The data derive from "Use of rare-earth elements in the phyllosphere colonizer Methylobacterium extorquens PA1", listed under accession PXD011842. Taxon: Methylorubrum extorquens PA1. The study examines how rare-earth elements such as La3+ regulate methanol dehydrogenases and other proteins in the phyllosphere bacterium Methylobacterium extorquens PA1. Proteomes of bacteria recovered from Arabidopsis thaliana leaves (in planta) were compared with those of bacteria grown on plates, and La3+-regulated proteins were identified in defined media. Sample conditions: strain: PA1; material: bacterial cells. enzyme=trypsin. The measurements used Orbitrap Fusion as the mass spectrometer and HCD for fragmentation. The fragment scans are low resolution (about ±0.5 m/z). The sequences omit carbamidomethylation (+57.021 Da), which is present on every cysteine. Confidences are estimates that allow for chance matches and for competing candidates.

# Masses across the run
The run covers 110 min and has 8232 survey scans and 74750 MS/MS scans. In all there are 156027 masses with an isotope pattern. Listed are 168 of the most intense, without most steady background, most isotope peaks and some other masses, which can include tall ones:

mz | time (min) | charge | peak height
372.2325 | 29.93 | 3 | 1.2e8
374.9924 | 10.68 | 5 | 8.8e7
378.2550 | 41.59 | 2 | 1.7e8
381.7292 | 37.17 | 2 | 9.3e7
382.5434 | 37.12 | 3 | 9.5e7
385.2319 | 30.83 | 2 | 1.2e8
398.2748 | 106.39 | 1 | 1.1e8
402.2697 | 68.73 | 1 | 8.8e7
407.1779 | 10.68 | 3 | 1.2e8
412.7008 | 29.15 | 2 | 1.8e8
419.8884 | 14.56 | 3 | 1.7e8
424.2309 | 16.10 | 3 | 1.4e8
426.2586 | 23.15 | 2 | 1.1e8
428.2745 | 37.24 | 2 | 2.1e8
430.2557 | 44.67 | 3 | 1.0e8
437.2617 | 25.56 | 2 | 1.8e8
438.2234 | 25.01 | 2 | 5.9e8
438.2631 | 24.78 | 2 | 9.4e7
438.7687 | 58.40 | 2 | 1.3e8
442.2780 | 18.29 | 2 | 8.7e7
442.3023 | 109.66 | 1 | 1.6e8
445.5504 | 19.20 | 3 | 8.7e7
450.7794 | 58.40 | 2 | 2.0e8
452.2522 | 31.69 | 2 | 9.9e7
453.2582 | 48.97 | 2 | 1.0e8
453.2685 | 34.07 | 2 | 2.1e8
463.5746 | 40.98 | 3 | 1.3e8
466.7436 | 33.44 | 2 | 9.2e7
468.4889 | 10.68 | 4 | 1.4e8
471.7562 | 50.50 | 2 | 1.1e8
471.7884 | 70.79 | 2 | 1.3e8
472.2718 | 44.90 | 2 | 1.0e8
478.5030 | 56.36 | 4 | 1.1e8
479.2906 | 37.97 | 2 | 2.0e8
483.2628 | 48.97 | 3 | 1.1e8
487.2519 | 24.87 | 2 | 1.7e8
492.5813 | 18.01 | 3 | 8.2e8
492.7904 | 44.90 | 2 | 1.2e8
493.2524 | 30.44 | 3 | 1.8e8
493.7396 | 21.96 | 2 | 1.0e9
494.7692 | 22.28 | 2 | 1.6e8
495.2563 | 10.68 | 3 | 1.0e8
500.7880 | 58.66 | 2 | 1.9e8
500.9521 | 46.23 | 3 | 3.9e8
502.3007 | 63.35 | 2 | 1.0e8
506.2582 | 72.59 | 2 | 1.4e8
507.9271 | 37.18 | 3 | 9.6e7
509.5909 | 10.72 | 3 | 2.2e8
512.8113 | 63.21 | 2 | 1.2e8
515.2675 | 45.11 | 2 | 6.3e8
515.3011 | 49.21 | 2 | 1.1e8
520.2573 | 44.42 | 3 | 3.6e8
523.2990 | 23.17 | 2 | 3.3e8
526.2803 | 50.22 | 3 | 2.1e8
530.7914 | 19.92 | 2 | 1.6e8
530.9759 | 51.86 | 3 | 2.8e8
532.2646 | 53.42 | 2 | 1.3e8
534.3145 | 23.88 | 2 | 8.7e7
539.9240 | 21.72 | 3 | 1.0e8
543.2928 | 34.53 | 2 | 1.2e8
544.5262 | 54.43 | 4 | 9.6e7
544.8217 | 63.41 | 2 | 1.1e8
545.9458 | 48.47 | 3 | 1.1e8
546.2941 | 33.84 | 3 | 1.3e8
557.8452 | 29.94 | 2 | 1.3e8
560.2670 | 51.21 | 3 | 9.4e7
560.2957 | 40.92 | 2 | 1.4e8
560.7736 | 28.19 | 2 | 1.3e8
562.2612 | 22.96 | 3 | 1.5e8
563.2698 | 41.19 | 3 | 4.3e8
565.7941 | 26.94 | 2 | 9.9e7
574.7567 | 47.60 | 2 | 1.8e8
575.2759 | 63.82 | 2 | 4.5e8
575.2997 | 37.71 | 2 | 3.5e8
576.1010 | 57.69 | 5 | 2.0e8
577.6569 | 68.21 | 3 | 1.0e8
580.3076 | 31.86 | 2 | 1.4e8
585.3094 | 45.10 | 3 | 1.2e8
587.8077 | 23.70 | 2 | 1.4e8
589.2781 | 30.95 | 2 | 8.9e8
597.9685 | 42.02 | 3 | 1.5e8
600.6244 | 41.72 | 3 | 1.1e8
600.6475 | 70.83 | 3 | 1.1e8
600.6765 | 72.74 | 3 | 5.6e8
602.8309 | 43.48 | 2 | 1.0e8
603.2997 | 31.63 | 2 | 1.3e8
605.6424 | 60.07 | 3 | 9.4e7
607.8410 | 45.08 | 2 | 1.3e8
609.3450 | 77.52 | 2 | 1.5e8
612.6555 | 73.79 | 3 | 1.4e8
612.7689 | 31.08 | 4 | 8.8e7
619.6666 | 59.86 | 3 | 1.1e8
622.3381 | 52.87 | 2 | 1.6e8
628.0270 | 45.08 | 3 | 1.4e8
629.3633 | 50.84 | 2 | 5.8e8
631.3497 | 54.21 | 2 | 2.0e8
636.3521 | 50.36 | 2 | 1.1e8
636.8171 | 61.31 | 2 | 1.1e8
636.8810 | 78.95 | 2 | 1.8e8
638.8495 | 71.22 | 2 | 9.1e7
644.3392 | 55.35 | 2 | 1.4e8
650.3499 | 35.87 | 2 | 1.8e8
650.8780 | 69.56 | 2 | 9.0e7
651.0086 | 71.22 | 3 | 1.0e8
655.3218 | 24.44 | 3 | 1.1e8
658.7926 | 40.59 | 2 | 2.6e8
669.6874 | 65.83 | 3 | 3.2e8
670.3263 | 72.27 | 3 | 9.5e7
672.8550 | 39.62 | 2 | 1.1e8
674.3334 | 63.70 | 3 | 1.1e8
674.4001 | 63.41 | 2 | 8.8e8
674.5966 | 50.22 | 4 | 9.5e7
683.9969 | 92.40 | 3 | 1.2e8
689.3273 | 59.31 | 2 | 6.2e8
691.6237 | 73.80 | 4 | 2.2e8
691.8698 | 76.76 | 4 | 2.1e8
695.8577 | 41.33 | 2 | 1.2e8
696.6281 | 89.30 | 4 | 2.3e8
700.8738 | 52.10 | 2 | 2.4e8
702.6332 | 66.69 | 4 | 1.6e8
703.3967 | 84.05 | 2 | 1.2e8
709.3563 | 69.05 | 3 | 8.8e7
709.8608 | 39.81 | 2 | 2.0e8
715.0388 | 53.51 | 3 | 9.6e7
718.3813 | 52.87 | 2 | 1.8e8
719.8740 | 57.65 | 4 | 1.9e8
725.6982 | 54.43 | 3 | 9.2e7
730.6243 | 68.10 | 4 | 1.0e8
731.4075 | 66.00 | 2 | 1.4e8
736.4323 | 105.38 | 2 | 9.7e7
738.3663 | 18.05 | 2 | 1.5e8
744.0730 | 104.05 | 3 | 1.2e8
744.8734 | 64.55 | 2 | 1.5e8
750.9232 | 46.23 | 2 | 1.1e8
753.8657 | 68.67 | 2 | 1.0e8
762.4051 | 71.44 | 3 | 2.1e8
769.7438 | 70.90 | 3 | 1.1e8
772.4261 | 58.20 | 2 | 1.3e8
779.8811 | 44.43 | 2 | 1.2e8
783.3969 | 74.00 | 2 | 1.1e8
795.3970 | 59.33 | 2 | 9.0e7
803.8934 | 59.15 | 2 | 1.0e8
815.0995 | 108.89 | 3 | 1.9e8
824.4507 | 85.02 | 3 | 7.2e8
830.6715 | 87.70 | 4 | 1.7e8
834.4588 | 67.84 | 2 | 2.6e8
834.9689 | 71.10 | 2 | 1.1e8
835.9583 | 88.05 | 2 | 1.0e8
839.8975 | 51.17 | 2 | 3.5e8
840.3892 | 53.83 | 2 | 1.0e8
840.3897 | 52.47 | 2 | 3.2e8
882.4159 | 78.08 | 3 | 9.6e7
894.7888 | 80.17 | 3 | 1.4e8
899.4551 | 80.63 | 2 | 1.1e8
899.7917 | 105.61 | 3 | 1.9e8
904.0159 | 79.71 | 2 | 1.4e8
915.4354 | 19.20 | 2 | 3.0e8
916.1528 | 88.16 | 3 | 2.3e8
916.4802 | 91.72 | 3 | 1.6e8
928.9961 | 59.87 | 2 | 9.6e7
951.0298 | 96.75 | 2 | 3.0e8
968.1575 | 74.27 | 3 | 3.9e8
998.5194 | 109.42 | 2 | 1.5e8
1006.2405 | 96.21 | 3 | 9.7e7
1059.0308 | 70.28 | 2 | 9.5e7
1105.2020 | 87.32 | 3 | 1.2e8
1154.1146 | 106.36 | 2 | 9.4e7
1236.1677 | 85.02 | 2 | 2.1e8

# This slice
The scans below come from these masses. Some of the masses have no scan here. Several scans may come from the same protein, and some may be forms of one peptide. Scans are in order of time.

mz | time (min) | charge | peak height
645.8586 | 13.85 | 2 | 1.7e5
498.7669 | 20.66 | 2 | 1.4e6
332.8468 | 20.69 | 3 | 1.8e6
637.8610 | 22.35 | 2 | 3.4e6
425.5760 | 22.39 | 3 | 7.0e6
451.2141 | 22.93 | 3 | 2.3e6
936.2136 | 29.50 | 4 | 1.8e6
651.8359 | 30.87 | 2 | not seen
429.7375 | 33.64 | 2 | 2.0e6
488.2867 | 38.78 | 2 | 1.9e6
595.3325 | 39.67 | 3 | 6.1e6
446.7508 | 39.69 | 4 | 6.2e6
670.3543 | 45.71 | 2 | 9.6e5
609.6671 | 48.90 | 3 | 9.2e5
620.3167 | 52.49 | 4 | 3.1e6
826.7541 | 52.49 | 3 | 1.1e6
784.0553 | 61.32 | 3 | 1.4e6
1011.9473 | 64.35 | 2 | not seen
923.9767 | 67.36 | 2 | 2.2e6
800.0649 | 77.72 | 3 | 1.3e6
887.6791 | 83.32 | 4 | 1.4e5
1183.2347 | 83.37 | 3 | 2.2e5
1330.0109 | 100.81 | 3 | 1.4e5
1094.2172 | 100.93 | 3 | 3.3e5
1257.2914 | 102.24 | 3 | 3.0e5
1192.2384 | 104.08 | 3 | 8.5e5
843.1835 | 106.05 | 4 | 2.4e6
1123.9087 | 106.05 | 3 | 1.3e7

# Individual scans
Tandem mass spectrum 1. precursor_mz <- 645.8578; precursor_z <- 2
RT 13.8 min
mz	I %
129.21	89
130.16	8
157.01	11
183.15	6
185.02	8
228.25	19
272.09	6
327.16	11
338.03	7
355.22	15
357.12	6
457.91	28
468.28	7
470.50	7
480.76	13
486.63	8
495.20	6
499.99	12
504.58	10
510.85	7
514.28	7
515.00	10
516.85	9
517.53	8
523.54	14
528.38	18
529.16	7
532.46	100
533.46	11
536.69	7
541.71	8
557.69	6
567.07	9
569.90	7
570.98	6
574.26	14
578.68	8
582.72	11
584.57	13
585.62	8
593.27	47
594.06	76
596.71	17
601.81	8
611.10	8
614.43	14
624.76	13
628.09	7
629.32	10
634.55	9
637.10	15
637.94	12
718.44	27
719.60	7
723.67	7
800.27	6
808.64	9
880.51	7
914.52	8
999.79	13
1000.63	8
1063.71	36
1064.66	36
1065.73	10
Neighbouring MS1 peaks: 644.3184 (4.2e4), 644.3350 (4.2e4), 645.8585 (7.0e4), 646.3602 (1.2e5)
Fragment matches: 523.54 y4, 808.64 y7, 1063.71 y10, 532.46 y10++, 596.71 y11++, 228.25 b2, 584.57 b6, 129.21 y1-H2O, 999.79 b10-NH3, 637.10 precursor-H2O++, 1000.63 b10-NH3 13C
Rank 1: VKPSATIAM[+15.9949]TQK
Match confidence: 95%

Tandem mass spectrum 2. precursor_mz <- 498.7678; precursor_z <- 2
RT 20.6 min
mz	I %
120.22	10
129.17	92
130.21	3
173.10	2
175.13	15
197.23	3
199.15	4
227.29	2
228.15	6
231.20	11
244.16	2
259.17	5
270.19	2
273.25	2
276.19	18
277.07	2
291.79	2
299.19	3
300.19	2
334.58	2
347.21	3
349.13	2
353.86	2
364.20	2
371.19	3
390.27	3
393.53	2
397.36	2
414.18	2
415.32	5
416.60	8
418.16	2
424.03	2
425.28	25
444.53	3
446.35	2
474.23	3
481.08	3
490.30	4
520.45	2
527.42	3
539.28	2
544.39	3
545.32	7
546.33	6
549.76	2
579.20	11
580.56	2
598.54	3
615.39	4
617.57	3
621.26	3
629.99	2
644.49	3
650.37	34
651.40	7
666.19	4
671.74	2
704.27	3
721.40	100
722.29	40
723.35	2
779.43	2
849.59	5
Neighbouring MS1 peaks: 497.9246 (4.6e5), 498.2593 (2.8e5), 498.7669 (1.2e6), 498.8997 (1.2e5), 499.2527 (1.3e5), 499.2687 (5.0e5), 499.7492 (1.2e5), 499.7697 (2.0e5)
Fragment matches: 175.13 y1, 579.20 y4, 650.37 y5, 721.40 y6, 425.28 y7++, 276.19 b2, 347.21 b3, 414.18 y3-H2O, 259.17 b2-NH3, 390.27 a4, 651.40 y5 13C, 722.29 y6 13C
Rank 1: FKAAFQER
Match confidence: 99%

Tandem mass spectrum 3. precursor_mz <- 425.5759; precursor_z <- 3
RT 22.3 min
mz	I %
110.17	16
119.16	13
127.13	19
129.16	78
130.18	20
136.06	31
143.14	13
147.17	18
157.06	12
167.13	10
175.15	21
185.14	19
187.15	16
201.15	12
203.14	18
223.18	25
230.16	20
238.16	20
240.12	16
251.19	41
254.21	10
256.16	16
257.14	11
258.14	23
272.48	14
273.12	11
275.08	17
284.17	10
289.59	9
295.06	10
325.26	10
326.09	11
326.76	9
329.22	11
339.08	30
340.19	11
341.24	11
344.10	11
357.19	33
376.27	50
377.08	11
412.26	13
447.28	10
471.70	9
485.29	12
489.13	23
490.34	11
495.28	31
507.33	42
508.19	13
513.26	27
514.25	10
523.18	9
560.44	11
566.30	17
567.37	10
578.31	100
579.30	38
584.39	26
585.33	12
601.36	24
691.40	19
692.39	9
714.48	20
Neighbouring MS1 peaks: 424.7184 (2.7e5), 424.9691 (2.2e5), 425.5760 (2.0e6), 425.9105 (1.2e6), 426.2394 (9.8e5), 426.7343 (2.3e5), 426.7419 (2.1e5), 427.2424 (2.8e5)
Fragment matches: 147.17 y1, 376.27 y3, 507.33 y4, 578.31 y5, 691.40 y6, 325.26 b3, 412.26 b4, 584.39 b6, 129.16 y1-H2O, 258.14 y2-NH3, 377.08 y3 13C, 508.19 y4 13C, 579.30 y5 13C, 585.33 b6 13C, 692.39 y6 13C
Rank 1: VKPSATIAMTQK
Match confidence: 99%

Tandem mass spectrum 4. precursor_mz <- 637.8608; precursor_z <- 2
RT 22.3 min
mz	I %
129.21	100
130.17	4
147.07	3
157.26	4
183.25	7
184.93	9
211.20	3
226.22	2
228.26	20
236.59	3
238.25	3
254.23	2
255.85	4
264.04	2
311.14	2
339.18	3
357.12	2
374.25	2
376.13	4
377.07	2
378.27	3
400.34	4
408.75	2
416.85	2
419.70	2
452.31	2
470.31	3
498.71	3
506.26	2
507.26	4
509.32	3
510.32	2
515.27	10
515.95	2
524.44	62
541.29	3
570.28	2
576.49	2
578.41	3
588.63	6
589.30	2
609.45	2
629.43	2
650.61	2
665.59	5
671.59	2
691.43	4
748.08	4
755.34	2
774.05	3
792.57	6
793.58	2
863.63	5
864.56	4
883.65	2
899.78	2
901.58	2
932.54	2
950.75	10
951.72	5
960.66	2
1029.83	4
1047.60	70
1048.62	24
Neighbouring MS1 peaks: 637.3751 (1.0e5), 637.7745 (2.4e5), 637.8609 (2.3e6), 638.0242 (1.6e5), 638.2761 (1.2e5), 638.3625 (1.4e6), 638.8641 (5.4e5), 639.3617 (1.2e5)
The same neutral mass as scan 3, in a different charge state and at about the same time. Shared peaks include scan 3's y1, y3, y4, y5 and y6.
Fragment matches: 147.07 y1, 376.13 y3, 507.26 y4, 578.41 y5, 691.43 y6, 792.57 y7, 863.63 y8, 950.75 y9, 1047.60 y10, 524.44 y10++, 228.26 b2, 129.21 y1-H2O, 932.54 y9-H2O, 515.27 y10-H2O++, 211.20 b2-NH3, 793.58 y7 13C, 951.72 y9 13C, 1048.62 y10 13C
Rank 1: VKPSATIAMTQK
Match confidence: 99%

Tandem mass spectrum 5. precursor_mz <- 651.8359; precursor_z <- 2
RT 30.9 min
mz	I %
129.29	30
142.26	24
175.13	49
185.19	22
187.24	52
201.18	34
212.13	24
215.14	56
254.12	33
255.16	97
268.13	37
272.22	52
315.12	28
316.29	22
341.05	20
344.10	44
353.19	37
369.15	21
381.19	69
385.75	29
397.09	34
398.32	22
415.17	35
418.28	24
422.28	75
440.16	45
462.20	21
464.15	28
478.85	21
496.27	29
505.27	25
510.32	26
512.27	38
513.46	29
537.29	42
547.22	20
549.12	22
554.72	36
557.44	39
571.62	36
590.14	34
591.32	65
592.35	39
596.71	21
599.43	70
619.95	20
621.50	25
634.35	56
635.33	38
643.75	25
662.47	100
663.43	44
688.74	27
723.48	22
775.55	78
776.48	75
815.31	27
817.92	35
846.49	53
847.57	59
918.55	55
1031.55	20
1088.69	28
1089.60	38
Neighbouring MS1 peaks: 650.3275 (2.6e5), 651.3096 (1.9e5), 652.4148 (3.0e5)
Fragment matches: 175.13 y1, 462.20 y4, 591.32 y5, 662.47 y6, 775.55 y7, 846.49 y8, 1031.55 y10, 1088.69 y11, 215.14 b2, 272.22 b3, 369.15 b4-NH3, 510.32 b6-H2O, 187.24 a2, 663.43 y6 13C
Rank 1: ITGNAALAESEAR
Match confidence: 99%

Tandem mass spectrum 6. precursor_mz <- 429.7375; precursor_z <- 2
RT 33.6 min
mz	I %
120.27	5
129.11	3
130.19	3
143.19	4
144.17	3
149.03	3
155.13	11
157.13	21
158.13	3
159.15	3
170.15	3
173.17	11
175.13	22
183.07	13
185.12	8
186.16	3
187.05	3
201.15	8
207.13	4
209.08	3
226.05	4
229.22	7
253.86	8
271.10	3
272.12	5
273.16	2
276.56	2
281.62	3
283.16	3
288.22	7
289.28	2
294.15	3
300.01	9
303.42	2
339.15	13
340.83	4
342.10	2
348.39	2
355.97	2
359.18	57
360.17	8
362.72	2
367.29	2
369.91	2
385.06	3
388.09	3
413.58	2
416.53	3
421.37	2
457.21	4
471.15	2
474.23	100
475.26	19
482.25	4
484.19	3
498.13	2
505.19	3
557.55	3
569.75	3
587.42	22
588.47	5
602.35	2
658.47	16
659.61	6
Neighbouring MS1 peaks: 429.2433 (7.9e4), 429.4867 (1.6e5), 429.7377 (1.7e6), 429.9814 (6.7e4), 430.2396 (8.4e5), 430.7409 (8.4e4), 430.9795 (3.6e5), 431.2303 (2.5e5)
Fragment matches: 175.13 y1, 288.22 y2, 359.18 y3, 474.23 y4, 587.42 y5, 658.47 y6, 201.15 b2, 272.12 b3, 157.13 y1-H2O, 457.21 y4-NH3, 183.07 b2-H2O, 367.29 b4-H2O, 482.25 b5-H2O, 173.17 a2, 360.17 y3 13C, 475.26 y4 13C, 588.47 y5 13C, 659.61 y6 13C
Rank 1: EAAIDAIR
Match confidence: 99%

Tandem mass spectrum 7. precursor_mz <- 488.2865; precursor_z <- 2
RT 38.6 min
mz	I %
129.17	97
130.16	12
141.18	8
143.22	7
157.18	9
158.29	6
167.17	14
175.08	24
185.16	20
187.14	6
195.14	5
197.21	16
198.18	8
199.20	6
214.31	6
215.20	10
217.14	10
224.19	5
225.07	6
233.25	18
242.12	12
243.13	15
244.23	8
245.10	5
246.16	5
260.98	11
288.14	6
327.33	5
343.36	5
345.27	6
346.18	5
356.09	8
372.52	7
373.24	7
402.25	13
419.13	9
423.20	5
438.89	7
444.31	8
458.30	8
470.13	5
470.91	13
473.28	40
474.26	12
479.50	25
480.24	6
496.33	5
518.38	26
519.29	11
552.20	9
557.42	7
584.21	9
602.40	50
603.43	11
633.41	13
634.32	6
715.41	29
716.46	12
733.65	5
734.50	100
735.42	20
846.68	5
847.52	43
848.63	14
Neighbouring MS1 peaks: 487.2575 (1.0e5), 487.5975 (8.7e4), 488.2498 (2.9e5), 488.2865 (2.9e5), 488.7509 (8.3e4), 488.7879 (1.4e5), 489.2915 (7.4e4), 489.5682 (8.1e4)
Fragment matches: 175.08 y1, 518.38 y4, 633.41 y5, 734.50 y6, 847.52 y7, 242.12 b2, 343.36 b3, 458.30 b4, 557.42 b5, 157.18 y1-H2O, 288.14 y2-H2O, 402.25 y3-NH3, 224.19 b2-H2O, 214.31 a2, 479.50 precursor-H2O++, 519.29 y4 13C, 634.32 y5 13C, 735.42 y6 13C, 848.63 y7 13C
Rank 1: KITDVLMR
Match confidence: 99%

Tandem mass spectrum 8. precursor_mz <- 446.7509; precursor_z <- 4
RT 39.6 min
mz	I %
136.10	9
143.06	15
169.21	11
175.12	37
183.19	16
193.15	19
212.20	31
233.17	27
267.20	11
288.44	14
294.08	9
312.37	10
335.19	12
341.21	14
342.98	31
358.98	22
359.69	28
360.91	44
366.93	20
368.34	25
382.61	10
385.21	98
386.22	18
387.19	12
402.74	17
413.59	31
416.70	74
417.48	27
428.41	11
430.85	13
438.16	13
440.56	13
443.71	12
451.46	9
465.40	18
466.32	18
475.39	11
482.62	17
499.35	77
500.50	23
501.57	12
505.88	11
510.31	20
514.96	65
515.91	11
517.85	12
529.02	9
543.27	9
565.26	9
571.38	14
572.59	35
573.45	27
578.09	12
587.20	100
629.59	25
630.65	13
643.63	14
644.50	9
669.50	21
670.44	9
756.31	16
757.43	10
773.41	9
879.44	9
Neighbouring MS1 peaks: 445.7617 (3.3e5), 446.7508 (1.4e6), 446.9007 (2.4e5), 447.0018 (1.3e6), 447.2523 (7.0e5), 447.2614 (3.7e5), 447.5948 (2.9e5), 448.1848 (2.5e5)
Fragment matches: 175.12 y1, 385.21 y3, 499.35 y4, 669.50 y6, 756.31 y7, 428.41 y8++, 342.98 b3, 416.70 b7++, 465.40 b8++, 514.96 b9++, 587.20 b11++, 643.63 b12++, 368.34 b6++ or y3-NH3, 136.10 imm Y, 386.22 y3 13C, 500.50 y4 13C, 670.44 y6 13C
Rank 1: RGETKYPPVSGINPLR
Match confidence: 99%

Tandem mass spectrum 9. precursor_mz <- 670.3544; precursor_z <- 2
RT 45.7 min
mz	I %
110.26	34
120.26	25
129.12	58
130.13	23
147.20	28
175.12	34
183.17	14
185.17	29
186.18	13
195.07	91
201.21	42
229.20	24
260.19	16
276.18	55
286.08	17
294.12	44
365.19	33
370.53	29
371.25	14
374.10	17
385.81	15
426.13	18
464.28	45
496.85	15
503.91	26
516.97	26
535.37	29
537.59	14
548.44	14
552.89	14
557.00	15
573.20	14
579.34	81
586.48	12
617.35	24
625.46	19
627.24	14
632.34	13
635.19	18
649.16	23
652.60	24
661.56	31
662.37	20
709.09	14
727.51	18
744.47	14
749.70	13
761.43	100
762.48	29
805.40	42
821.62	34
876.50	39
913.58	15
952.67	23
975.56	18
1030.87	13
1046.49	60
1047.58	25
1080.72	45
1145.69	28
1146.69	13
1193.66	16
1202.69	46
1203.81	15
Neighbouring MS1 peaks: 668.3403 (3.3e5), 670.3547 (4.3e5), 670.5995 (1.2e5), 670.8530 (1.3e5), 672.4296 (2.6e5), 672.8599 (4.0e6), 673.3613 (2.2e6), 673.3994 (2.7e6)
Fragment matches: 147.20 y1, 260.19 y2, 535.37 y4, 761.43 y6, 876.50 y7, 975.56 y8, 1046.49 y9, 1145.69 y10, 1202.69 y11, 195.07 b2, 294.12 b3, 365.19 b4, 464.28 b5, 579.34 b6, 805.40 b8, 1193.66 b11, 129.12 y1-H2O, 371.25 y3-NH3, 744.47 y6-NH3, 276.18 b3-H2O, 661.56 precursor-H2O++, 120.26 imm F, 762.48 y6 13C, 1047.58 y9 13C, 1146.69 y10 13C, 1203.81 y11 13C
Rank 1: HGVAVDPEFQLK
Match confidence: 99%

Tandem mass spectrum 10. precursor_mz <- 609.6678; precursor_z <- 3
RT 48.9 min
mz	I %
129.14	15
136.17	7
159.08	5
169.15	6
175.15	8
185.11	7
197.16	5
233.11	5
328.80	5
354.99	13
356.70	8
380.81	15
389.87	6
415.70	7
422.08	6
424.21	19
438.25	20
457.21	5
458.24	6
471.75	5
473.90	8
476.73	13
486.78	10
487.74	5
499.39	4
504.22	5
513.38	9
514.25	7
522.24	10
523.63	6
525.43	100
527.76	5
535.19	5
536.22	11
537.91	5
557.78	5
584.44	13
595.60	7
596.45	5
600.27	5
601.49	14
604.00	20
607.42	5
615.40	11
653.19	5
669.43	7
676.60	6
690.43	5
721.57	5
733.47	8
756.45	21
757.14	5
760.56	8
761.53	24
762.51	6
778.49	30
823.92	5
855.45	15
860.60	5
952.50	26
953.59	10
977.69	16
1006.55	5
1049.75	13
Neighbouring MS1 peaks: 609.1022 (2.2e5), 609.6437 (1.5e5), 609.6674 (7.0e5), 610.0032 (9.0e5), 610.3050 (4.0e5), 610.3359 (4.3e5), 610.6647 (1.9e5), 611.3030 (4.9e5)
Compared with scan 8, this peptide measures about 43.01 Da heavier. Recurring here: that scan's y1, y4, y6 and y7. Shifted by that mass, divided by the ion's charge: scan 8's b7++ to 438.25, b8++ to 486.78, b9++ to 536.22.
Fragment matches: 175.15 y1, 499.39 y4, 669.43 y6, 756.45 y7, 855.45 y8, 952.50 y9, 476.73 y9++, 1049.75 y10, 525.43 y10++, 721.57 y13++, 129.14 b2++, 615.40 b5, 778.49 b6, 389.87 b6++, 438.25 b7++, 486.78 b8++, 536.22 b9++, 761.53 b14-H2O++ or b6-NH3, 604.00 precursor-H2O+++, 136.17 imm Y, 953.59 y9 13C
Rank 1: [+43.0058]-RGETKYPPVSGINPLR
Match confidence: 60%
Runners-up: RGETK[+43.0058]YPPVSGINPLR - 15%; something unlisted - 25%
The fragments leave the site open.

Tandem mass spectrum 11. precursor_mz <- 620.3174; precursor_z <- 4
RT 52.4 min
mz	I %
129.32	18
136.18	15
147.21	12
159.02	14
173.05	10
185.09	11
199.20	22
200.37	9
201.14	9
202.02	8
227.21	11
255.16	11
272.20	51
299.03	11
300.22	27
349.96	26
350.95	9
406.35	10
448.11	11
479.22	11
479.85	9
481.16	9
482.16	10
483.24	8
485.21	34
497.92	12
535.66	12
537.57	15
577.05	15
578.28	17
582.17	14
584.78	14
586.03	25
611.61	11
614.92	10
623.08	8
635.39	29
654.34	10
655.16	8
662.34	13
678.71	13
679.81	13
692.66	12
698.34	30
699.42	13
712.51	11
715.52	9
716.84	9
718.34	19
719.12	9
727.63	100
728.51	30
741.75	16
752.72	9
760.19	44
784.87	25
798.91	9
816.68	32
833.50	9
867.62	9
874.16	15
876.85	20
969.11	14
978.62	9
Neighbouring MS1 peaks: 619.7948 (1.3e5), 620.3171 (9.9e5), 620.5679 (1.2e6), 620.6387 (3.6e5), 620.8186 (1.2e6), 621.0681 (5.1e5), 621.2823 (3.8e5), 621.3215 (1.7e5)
Fragment matches: 147.21 y1, 406.35 y3, 635.39 y11++, 727.63 y13++, 485.21 y13+++, 300.22 b2, 272.20 a2, 136.18 imm Y, 159.02 imm W
Rank 1: WIILNSPSNPSGAAYTRDEMKK
Match confidence: 90%

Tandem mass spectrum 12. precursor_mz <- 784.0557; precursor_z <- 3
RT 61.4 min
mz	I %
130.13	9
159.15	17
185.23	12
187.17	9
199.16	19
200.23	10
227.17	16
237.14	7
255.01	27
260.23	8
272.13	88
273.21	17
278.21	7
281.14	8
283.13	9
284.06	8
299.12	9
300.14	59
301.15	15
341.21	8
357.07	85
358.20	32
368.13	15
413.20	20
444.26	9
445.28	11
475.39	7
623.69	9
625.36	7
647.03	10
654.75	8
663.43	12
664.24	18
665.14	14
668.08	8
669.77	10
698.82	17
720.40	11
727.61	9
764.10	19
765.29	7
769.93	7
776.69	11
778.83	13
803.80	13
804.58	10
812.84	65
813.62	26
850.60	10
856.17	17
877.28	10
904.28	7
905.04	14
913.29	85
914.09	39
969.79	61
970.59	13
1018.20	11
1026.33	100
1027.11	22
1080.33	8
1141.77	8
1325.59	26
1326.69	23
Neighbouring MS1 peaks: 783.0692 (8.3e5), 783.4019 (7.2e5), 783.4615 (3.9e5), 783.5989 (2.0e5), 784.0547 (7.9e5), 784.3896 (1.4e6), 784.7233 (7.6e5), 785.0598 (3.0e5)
Compared with scan 11, this peptide measures about 128.10 Da lighter. Recurring here: that scan's b2. Shifted by that mass, divided by the ion's charge: that scan's y3 to 278.21 (y2 here), y13++ to 663.43 (y12++ here).
Fragment matches: 278.21 y2, 1325.59 y12, 663.43 y12++, 720.40 y13++, 764.10 y14++, 812.84 y15++, 856.17 y16++, 913.29 y17++, 969.79 y18++, 1026.33 y19++, 300.14 b2, 413.20 b3, 669.77 b13++, 130.13 y1-NH3, 260.23 y2-H2O, 272.13 a2, 159.15 imm W, 1326.69 y12 13C
Rank 1: WIILNSPSNPSGAAYTRDEMK
Match confidence: 99%

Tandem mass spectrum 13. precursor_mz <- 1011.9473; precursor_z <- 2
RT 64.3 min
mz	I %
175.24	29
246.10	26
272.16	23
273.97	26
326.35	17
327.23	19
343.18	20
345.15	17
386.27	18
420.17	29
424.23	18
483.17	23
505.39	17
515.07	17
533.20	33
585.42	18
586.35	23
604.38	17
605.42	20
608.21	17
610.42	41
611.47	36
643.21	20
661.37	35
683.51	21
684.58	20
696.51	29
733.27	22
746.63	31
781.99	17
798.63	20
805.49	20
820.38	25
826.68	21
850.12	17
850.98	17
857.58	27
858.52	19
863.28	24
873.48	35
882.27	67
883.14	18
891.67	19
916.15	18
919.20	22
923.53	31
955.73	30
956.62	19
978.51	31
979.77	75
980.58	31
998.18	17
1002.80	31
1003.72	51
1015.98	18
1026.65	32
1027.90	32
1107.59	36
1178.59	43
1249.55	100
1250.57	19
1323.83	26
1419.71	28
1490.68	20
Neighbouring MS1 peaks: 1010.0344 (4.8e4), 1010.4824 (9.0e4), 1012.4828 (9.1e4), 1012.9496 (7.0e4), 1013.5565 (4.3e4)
Fragment matches: 175.24 y1, 246.10 y2, 820.38 y7, 891.67 y8, 978.51 y9, 1107.59 y10, 1178.59 y11, 1249.55 y12, 1419.71 y14, 1490.68 y15, 882.27 y17++, 420.17 b4, 533.20 b5, 604.38 b6, 661.37 b7, 515.07 b5-H2O, 586.35 b6-H2O, 643.21 b7-H2O, 505.39 a5, 873.48 y8-H2O or y17-H2O++, 1002.80 precursor-H2O++, 1250.57 y12 13C
Rank 1: SGDCLAGIAAESAEENMAAR
Match confidence: 99%

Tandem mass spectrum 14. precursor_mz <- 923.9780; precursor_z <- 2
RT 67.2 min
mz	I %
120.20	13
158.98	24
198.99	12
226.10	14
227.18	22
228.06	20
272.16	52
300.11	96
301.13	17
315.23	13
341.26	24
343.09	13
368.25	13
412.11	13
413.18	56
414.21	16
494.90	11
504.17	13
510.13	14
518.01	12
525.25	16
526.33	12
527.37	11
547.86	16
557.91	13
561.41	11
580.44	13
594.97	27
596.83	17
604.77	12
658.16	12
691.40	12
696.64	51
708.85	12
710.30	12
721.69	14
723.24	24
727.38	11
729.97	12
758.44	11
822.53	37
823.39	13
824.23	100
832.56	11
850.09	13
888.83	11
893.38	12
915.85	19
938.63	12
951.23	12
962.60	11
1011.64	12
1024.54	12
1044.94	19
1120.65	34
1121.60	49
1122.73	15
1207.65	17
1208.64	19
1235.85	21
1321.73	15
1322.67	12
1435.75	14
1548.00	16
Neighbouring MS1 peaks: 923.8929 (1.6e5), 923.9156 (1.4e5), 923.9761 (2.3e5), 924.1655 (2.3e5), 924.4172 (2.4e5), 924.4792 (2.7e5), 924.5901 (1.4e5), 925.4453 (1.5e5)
Compared with scan 12, the neutral mass is about 503.20 Da lighter. The peaks in common include that scan's b2 and b3. Moved by the same mass, divided by the ion's charge: scan 12's y12 to 822.53 (y8 here), y12++ to 412.11 (y8++ here).
Fragment matches: 510.13 y4, 822.53 y8, 412.11 y8++, 1120.65 y11, 1207.65 y12, 1321.73 y13, 1548.00 y15, 300.11 b2, 413.18 b3, 727.38 b6, 824.23 b7, 710.30 b6-NH3, 272.16 a2, 915.85 precursor-NH3++, 414.21 b3 13C, 823.39 y8 13C, 1322.67 y13 13C
Rank 1: WIILNSPSNPSGAAYTR
Match confidence: 99%

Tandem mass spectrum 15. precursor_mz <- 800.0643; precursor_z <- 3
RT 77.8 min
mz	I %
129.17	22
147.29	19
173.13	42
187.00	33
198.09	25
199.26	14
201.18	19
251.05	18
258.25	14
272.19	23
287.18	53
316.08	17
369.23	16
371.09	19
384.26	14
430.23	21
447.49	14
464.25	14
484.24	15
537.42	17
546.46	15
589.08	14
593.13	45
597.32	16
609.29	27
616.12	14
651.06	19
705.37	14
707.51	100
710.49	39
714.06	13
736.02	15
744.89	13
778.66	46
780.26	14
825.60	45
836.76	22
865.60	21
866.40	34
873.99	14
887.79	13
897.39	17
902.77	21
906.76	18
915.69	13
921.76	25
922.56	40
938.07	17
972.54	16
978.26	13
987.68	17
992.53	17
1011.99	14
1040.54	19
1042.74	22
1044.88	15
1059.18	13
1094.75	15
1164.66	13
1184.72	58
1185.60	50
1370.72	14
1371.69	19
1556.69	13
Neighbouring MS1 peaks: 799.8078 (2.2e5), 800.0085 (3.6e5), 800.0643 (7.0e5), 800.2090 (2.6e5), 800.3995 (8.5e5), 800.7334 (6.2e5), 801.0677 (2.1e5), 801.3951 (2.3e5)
Fragment matches: 147.29 y1, 609.29 y5, 710.49 y6, 825.60 y7, 972.54 y8, 1184.72 y10, 593.13 y10++, 1370.72 y12, 1556.69 y14, 1042.74 y19++, 430.23 b5, 714.06 b15++, 129.17 y1-H2O, 992.53 b20-H2O++, 778.66 b16-H2O++ or y14++, 1185.60 y10 13C
Rank 1: ASGVDVISLSVGEPDFDTPDHIK
Match confidence: 99%

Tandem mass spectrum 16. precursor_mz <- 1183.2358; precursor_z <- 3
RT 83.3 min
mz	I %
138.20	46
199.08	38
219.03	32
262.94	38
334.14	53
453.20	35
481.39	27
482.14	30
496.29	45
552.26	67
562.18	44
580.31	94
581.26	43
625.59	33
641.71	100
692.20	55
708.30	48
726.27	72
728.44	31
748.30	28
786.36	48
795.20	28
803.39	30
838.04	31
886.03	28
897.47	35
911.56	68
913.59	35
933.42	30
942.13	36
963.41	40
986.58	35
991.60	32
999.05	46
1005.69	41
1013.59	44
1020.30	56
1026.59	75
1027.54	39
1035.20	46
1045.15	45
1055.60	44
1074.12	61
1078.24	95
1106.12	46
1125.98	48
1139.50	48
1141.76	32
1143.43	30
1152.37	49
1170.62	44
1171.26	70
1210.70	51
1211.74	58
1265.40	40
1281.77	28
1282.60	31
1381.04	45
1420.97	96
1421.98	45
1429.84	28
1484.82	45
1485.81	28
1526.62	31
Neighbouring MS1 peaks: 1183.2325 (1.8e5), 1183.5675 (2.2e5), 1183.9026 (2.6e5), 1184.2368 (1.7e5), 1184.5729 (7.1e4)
Fragment matches: 496.29 y4, 911.56 y8, 1026.59 y9, 1139.50 y10, 1210.70 y11, 1281.77 y12, 1106.12 y21++, 1141.76 y22++, 886.03 y26+++, 1420.97 y28++, 1484.82 y29++, 334.14 b3, 481.39 b4, 580.31 b5, 708.30 b6, 1013.59 b19++, 1526.62 b30++, 748.30 b7-NH3, 581.26 b5 13C, 1027.54 y9 13C
Rank 1: AM[+15.9949]DFVQGQQTSGASSISQWAAVAALDGTQEHLAR
Match confidence: 90%

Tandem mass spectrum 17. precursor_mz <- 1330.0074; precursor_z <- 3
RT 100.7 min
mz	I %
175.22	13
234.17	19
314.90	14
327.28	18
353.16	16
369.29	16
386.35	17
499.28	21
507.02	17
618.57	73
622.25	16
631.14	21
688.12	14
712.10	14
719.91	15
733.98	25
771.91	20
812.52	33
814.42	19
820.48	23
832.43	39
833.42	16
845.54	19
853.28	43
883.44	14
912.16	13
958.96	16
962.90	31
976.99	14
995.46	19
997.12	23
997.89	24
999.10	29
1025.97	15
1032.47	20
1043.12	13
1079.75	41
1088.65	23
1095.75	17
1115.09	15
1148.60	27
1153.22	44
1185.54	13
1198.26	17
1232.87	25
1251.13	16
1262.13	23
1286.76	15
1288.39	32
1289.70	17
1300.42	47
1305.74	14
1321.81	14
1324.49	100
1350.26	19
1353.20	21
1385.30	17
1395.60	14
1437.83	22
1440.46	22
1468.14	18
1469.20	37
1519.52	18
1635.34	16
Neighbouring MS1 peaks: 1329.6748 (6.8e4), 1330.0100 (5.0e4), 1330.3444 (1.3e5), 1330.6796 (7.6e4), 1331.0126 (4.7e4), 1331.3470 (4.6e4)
Fragment matches: 175.22 y1, 499.28 y4, 1088.65 y11, 1324.49 y13, 1395.60 y14, 733.98 y15++, 912.16 y19++, 1032.47 y21++, 1153.22 y23++, 618.57 b6, 832.43 b8, 962.90 b18++, 814.42 b8-H2O, 833.42 b8 13C
Rank 1: TTETGKTIGSDQDFVTELLQAEGVAAVHGSAFGLGPNLR at M+1
Match confidence: 40%
Runners-up: TTETGKTIGSDQ[+0.9840]DFVTELLQAEGVAAVHGSAFGLGPNLR - 20%; TTETGKTIGSDQDFVTELLQ[+0.9840]AEGVAAVHGSAFGLGPNLR - 5%; something unlisted - 35%

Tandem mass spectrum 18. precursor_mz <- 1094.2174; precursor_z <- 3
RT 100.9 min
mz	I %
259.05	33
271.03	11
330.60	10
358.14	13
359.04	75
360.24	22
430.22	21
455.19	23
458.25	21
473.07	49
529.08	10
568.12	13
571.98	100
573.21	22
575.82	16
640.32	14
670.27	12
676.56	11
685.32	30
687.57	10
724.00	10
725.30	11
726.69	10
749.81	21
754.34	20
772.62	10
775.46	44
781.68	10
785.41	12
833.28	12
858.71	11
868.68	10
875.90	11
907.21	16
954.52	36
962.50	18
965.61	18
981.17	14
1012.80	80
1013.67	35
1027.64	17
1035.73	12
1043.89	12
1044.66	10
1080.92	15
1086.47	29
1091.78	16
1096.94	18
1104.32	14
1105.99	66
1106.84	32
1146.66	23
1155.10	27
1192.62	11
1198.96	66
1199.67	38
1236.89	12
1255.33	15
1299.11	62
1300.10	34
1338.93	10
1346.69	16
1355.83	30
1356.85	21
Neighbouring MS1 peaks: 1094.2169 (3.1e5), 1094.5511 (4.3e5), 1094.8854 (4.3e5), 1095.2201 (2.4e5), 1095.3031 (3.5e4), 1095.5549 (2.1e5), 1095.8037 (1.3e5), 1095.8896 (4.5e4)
Fragment matches: 359.04 y3, 676.56 y12++, 775.46 y14++, 833.28 y15++, 1012.80 y18++, 1105.99 y20++, 1155.10 y21++, 1198.96 y22++, 1255.33 y23++, 1299.11 y24++, 259.05 b3, 358.14 b4, 473.07 b5, 571.98 b6, 685.32 b7, 965.61 b19++, 1091.78 b21++, 271.03 y2-NH3, 640.32 y6-H2O, 754.34 b8-H2O
Rank 1: [+43.0058]-ASGVDVISLSVGEPDFDTPDHIKEAAIDAIR
Match confidence: 80%
Runners-up: something unlisted - 20%

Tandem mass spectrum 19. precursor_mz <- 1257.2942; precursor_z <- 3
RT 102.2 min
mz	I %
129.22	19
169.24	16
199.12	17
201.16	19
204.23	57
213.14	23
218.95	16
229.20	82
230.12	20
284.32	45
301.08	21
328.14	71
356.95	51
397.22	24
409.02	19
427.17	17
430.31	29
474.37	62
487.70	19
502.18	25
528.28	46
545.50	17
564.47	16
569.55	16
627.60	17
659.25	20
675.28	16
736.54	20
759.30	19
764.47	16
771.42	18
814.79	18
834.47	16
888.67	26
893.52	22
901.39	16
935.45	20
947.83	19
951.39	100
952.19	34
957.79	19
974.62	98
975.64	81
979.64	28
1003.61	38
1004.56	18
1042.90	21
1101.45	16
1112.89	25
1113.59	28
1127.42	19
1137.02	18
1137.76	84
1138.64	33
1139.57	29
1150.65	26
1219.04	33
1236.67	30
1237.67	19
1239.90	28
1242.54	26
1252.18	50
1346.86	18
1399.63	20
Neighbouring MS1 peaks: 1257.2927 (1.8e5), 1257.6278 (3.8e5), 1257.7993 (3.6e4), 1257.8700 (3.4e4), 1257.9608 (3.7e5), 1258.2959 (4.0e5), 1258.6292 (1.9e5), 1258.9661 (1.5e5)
Fragment matches: 204.23 y2, 430.31 y4, 974.62 y9, 1137.76 y10, 569.55 y10++, 1236.67 y11, 1399.63 y12, 951.39 y17++, 1042.90 y28+++, 1219.04 y33+++, 229.20 b2, 328.14 b3, 935.45 b17++, 1112.89 b21++, 129.22 y1-H2O, 201.16 a2, 1138.64 y10 13C, 1237.67 y11 13C
Rank 1: DLVVSMLNQTNGLKCPVPEGAFYVYPSCAELIGK
Match confidence: 90%

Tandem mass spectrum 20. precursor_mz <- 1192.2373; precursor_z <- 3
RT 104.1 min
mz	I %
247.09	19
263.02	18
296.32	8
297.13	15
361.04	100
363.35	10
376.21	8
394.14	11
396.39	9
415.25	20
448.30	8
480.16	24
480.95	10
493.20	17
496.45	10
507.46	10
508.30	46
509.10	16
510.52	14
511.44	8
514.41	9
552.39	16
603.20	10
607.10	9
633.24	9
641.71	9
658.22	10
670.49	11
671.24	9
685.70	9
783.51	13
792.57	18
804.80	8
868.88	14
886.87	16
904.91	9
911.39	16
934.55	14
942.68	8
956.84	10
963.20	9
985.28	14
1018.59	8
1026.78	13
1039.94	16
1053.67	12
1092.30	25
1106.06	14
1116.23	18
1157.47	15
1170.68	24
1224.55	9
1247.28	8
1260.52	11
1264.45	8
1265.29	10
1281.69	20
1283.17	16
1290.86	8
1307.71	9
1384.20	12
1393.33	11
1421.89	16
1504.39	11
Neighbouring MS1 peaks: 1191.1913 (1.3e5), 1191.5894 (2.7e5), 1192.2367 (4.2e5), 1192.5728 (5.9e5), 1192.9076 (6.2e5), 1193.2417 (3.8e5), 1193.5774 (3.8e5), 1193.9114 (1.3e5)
Fragment matches: 496.45 y4, 911.39 y8, 1281.69 y12, 1106.06 y21++, 1264.45 y25++, 361.04 b3, 508.30 b4, 607.10 b5 or y17-H2O+++, 1026.78 y9 or b19++, 1053.67 b20-H2O++ or y20-H2O++
Rank 1: [+43.0058]-AMDFVQGQQTSGASSISQWAAVAALDGTQEHLAR
Match confidence: 40%
Runners-up: something unlisted - 60%

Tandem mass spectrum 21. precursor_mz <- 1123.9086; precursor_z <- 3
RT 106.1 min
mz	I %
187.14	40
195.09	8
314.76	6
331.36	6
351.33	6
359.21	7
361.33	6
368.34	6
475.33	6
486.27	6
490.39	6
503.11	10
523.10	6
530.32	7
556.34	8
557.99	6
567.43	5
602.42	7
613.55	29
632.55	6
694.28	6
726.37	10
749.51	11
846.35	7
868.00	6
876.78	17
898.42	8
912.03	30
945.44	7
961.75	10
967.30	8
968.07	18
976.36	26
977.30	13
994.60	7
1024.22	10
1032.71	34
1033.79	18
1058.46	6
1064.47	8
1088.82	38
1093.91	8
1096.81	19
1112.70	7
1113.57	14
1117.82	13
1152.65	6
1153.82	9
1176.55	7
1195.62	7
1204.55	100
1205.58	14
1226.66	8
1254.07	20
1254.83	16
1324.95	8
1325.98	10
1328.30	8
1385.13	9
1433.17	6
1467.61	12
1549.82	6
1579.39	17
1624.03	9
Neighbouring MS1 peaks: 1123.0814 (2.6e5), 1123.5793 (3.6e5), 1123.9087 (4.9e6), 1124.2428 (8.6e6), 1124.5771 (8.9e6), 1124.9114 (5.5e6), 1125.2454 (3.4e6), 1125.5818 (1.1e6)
Fragment matches: 556.34 y5, 726.37 y7, 613.55 y12++, 1324.95 y13, 876.78 y18++, 912.03 y19++, 976.36 y20++, 1032.71 y21++, 1153.82 y23++, 1254.07 y25++, 1385.13 y27++, 1549.82 y30++, 359.21 b4, 602.42 b6, 1064.47 b10, 967.30 y20-H2O++, 846.35 b8-H2O, 945.44 b9-H2O, 1176.55 b11-NH3, 187.14 a2, 1088.82 y11 or y22++, 1204.55 y24++ or b24-H2O++
Rank 1: TIGSDQDFVTELLQAEGVAAVHGSAFGLGPNLR
Match confidence: 90%

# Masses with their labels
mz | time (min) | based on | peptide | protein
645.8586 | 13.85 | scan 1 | VKPSATIAM[+15.9949]TQK | Aminotransferase (A0A1S1P8P9)
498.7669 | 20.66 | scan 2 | FKAAFQER | Aminotransferase (A0A1S1P8P9)
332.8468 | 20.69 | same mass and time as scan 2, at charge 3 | FKAAFQER | Aminotransferase (A0A1S1P8P9)
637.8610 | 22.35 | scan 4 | VKPSATIAMTQK | Aminotransferase (A0A1S1P8P9)
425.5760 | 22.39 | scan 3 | VKPSATIAMTQK | Aminotransferase (A0A1S1P8P9)
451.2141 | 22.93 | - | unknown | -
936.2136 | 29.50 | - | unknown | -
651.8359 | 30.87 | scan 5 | ITGNAALAESEAR | histidine kinase (A0A2N9AKK6)
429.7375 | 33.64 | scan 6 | EAAIDAIR | Aminotransferase (A0A1S1P8P9)
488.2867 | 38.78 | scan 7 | KITDVLMR | Aminotransferase (A0A1S1P8P9)
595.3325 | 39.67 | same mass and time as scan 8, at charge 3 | RGETKYPPVSGINPLR | Aminotransferase (A0A1S1P8P9)
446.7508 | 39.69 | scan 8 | RGETKYPPVSGINPLR | Aminotransferase (A0A1S1P8P9)
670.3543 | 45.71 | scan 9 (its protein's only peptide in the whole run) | HGVAVDPEFQLK | Class I SAM-dependent methyltransferase (A0AAX3WGZ1) (rests on one peptide)
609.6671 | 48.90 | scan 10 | [+43.0058]-RGETKYPPVSGINPLR (uncertain) | Aminotransferase (A0A1S1P8P9), if the peptide is right
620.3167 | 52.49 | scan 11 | WIILNSPSNPSGAAYTRDEMKK | Aminotransferase (A0A1S1P8P9)
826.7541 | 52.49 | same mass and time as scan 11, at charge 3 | WIILNSPSNPSGAAYTRDEMKK | Aminotransferase (A0A1S1P8P9)
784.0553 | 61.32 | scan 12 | WIILNSPSNPSGAAYTRDEMK | Aminotransferase (A0A1S1P8P9)
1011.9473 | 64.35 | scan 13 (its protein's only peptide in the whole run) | SGDCLAGIAAESAEENMAAR | eutB (rests on one peptide)
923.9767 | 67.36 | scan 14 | WIILNSPSNPSGAAYTR | Aminotransferase (A0A1S1P8P9)
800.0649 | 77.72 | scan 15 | ASGVDVISLSVGEPDFDTPDHIK | Aminotransferase (A0A1S1P8P9)
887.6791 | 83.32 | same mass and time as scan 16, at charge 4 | AM[+15.9949]DFVQGQQTSGASSISQWAAVAALDGTQEHLAR | Aminotransferase (A0A1S1P8P9)
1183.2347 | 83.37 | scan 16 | AM[+15.9949]DFVQGQQTSGASSISQWAAVAALDGTQEHLAR | Aminotransferase (A0A1S1P8P9)
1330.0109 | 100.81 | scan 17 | TTETGKTIGSDQDFVTELLQAEGVAAVHGSAFGLGPNLR at M+1 (only a guess) | Aminotransferase (A0A1S1P8P9), if the peptide is right
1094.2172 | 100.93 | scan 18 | [+43.0058]-ASGVDVISLSVGEPDFDTPDHIKEAAIDAIR (uncertain) | Aminotransferase (A0A1S1P8P9), if the peptide is right
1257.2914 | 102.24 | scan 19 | DLVVSMLNQTNGLKCPVPEGAFYVYPSCAELIGK | Aminotransferase (A0A1S1P8P9)
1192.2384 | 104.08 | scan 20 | [+43.0058]-AMDFVQGQQTSGASSISQWAAVAALDGTQEHLAR (only a guess) | Aminotransferase (A0A1S1P8P9), if the peptide is right
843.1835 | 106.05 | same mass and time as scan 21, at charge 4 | TIGSDQDFVTELLQAEGVAAVHGSAFGLGPNLR | Aminotransferase (A0A1S1P8P9)
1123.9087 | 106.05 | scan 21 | TIGSDQDFVTELLQAEGVAAVHGSAFGLGPNLR | Aminotransferase (A0A1S1P8P9)

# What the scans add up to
- Scans 1, 2, 3, 4, 6, 7, 8, 11, 12, 14, 15, 16, 19 and 21: 12 peptides of Aminotransferase (BK022_13195, A0A1S1P8P9, Methylorubrum extorquens). These scans cover residues 11-22, 28-74, 167-195, 260-301, 303-336 and 343-375 of its 400 residues. Scans 10, 17, 18 and 20 may belong here too.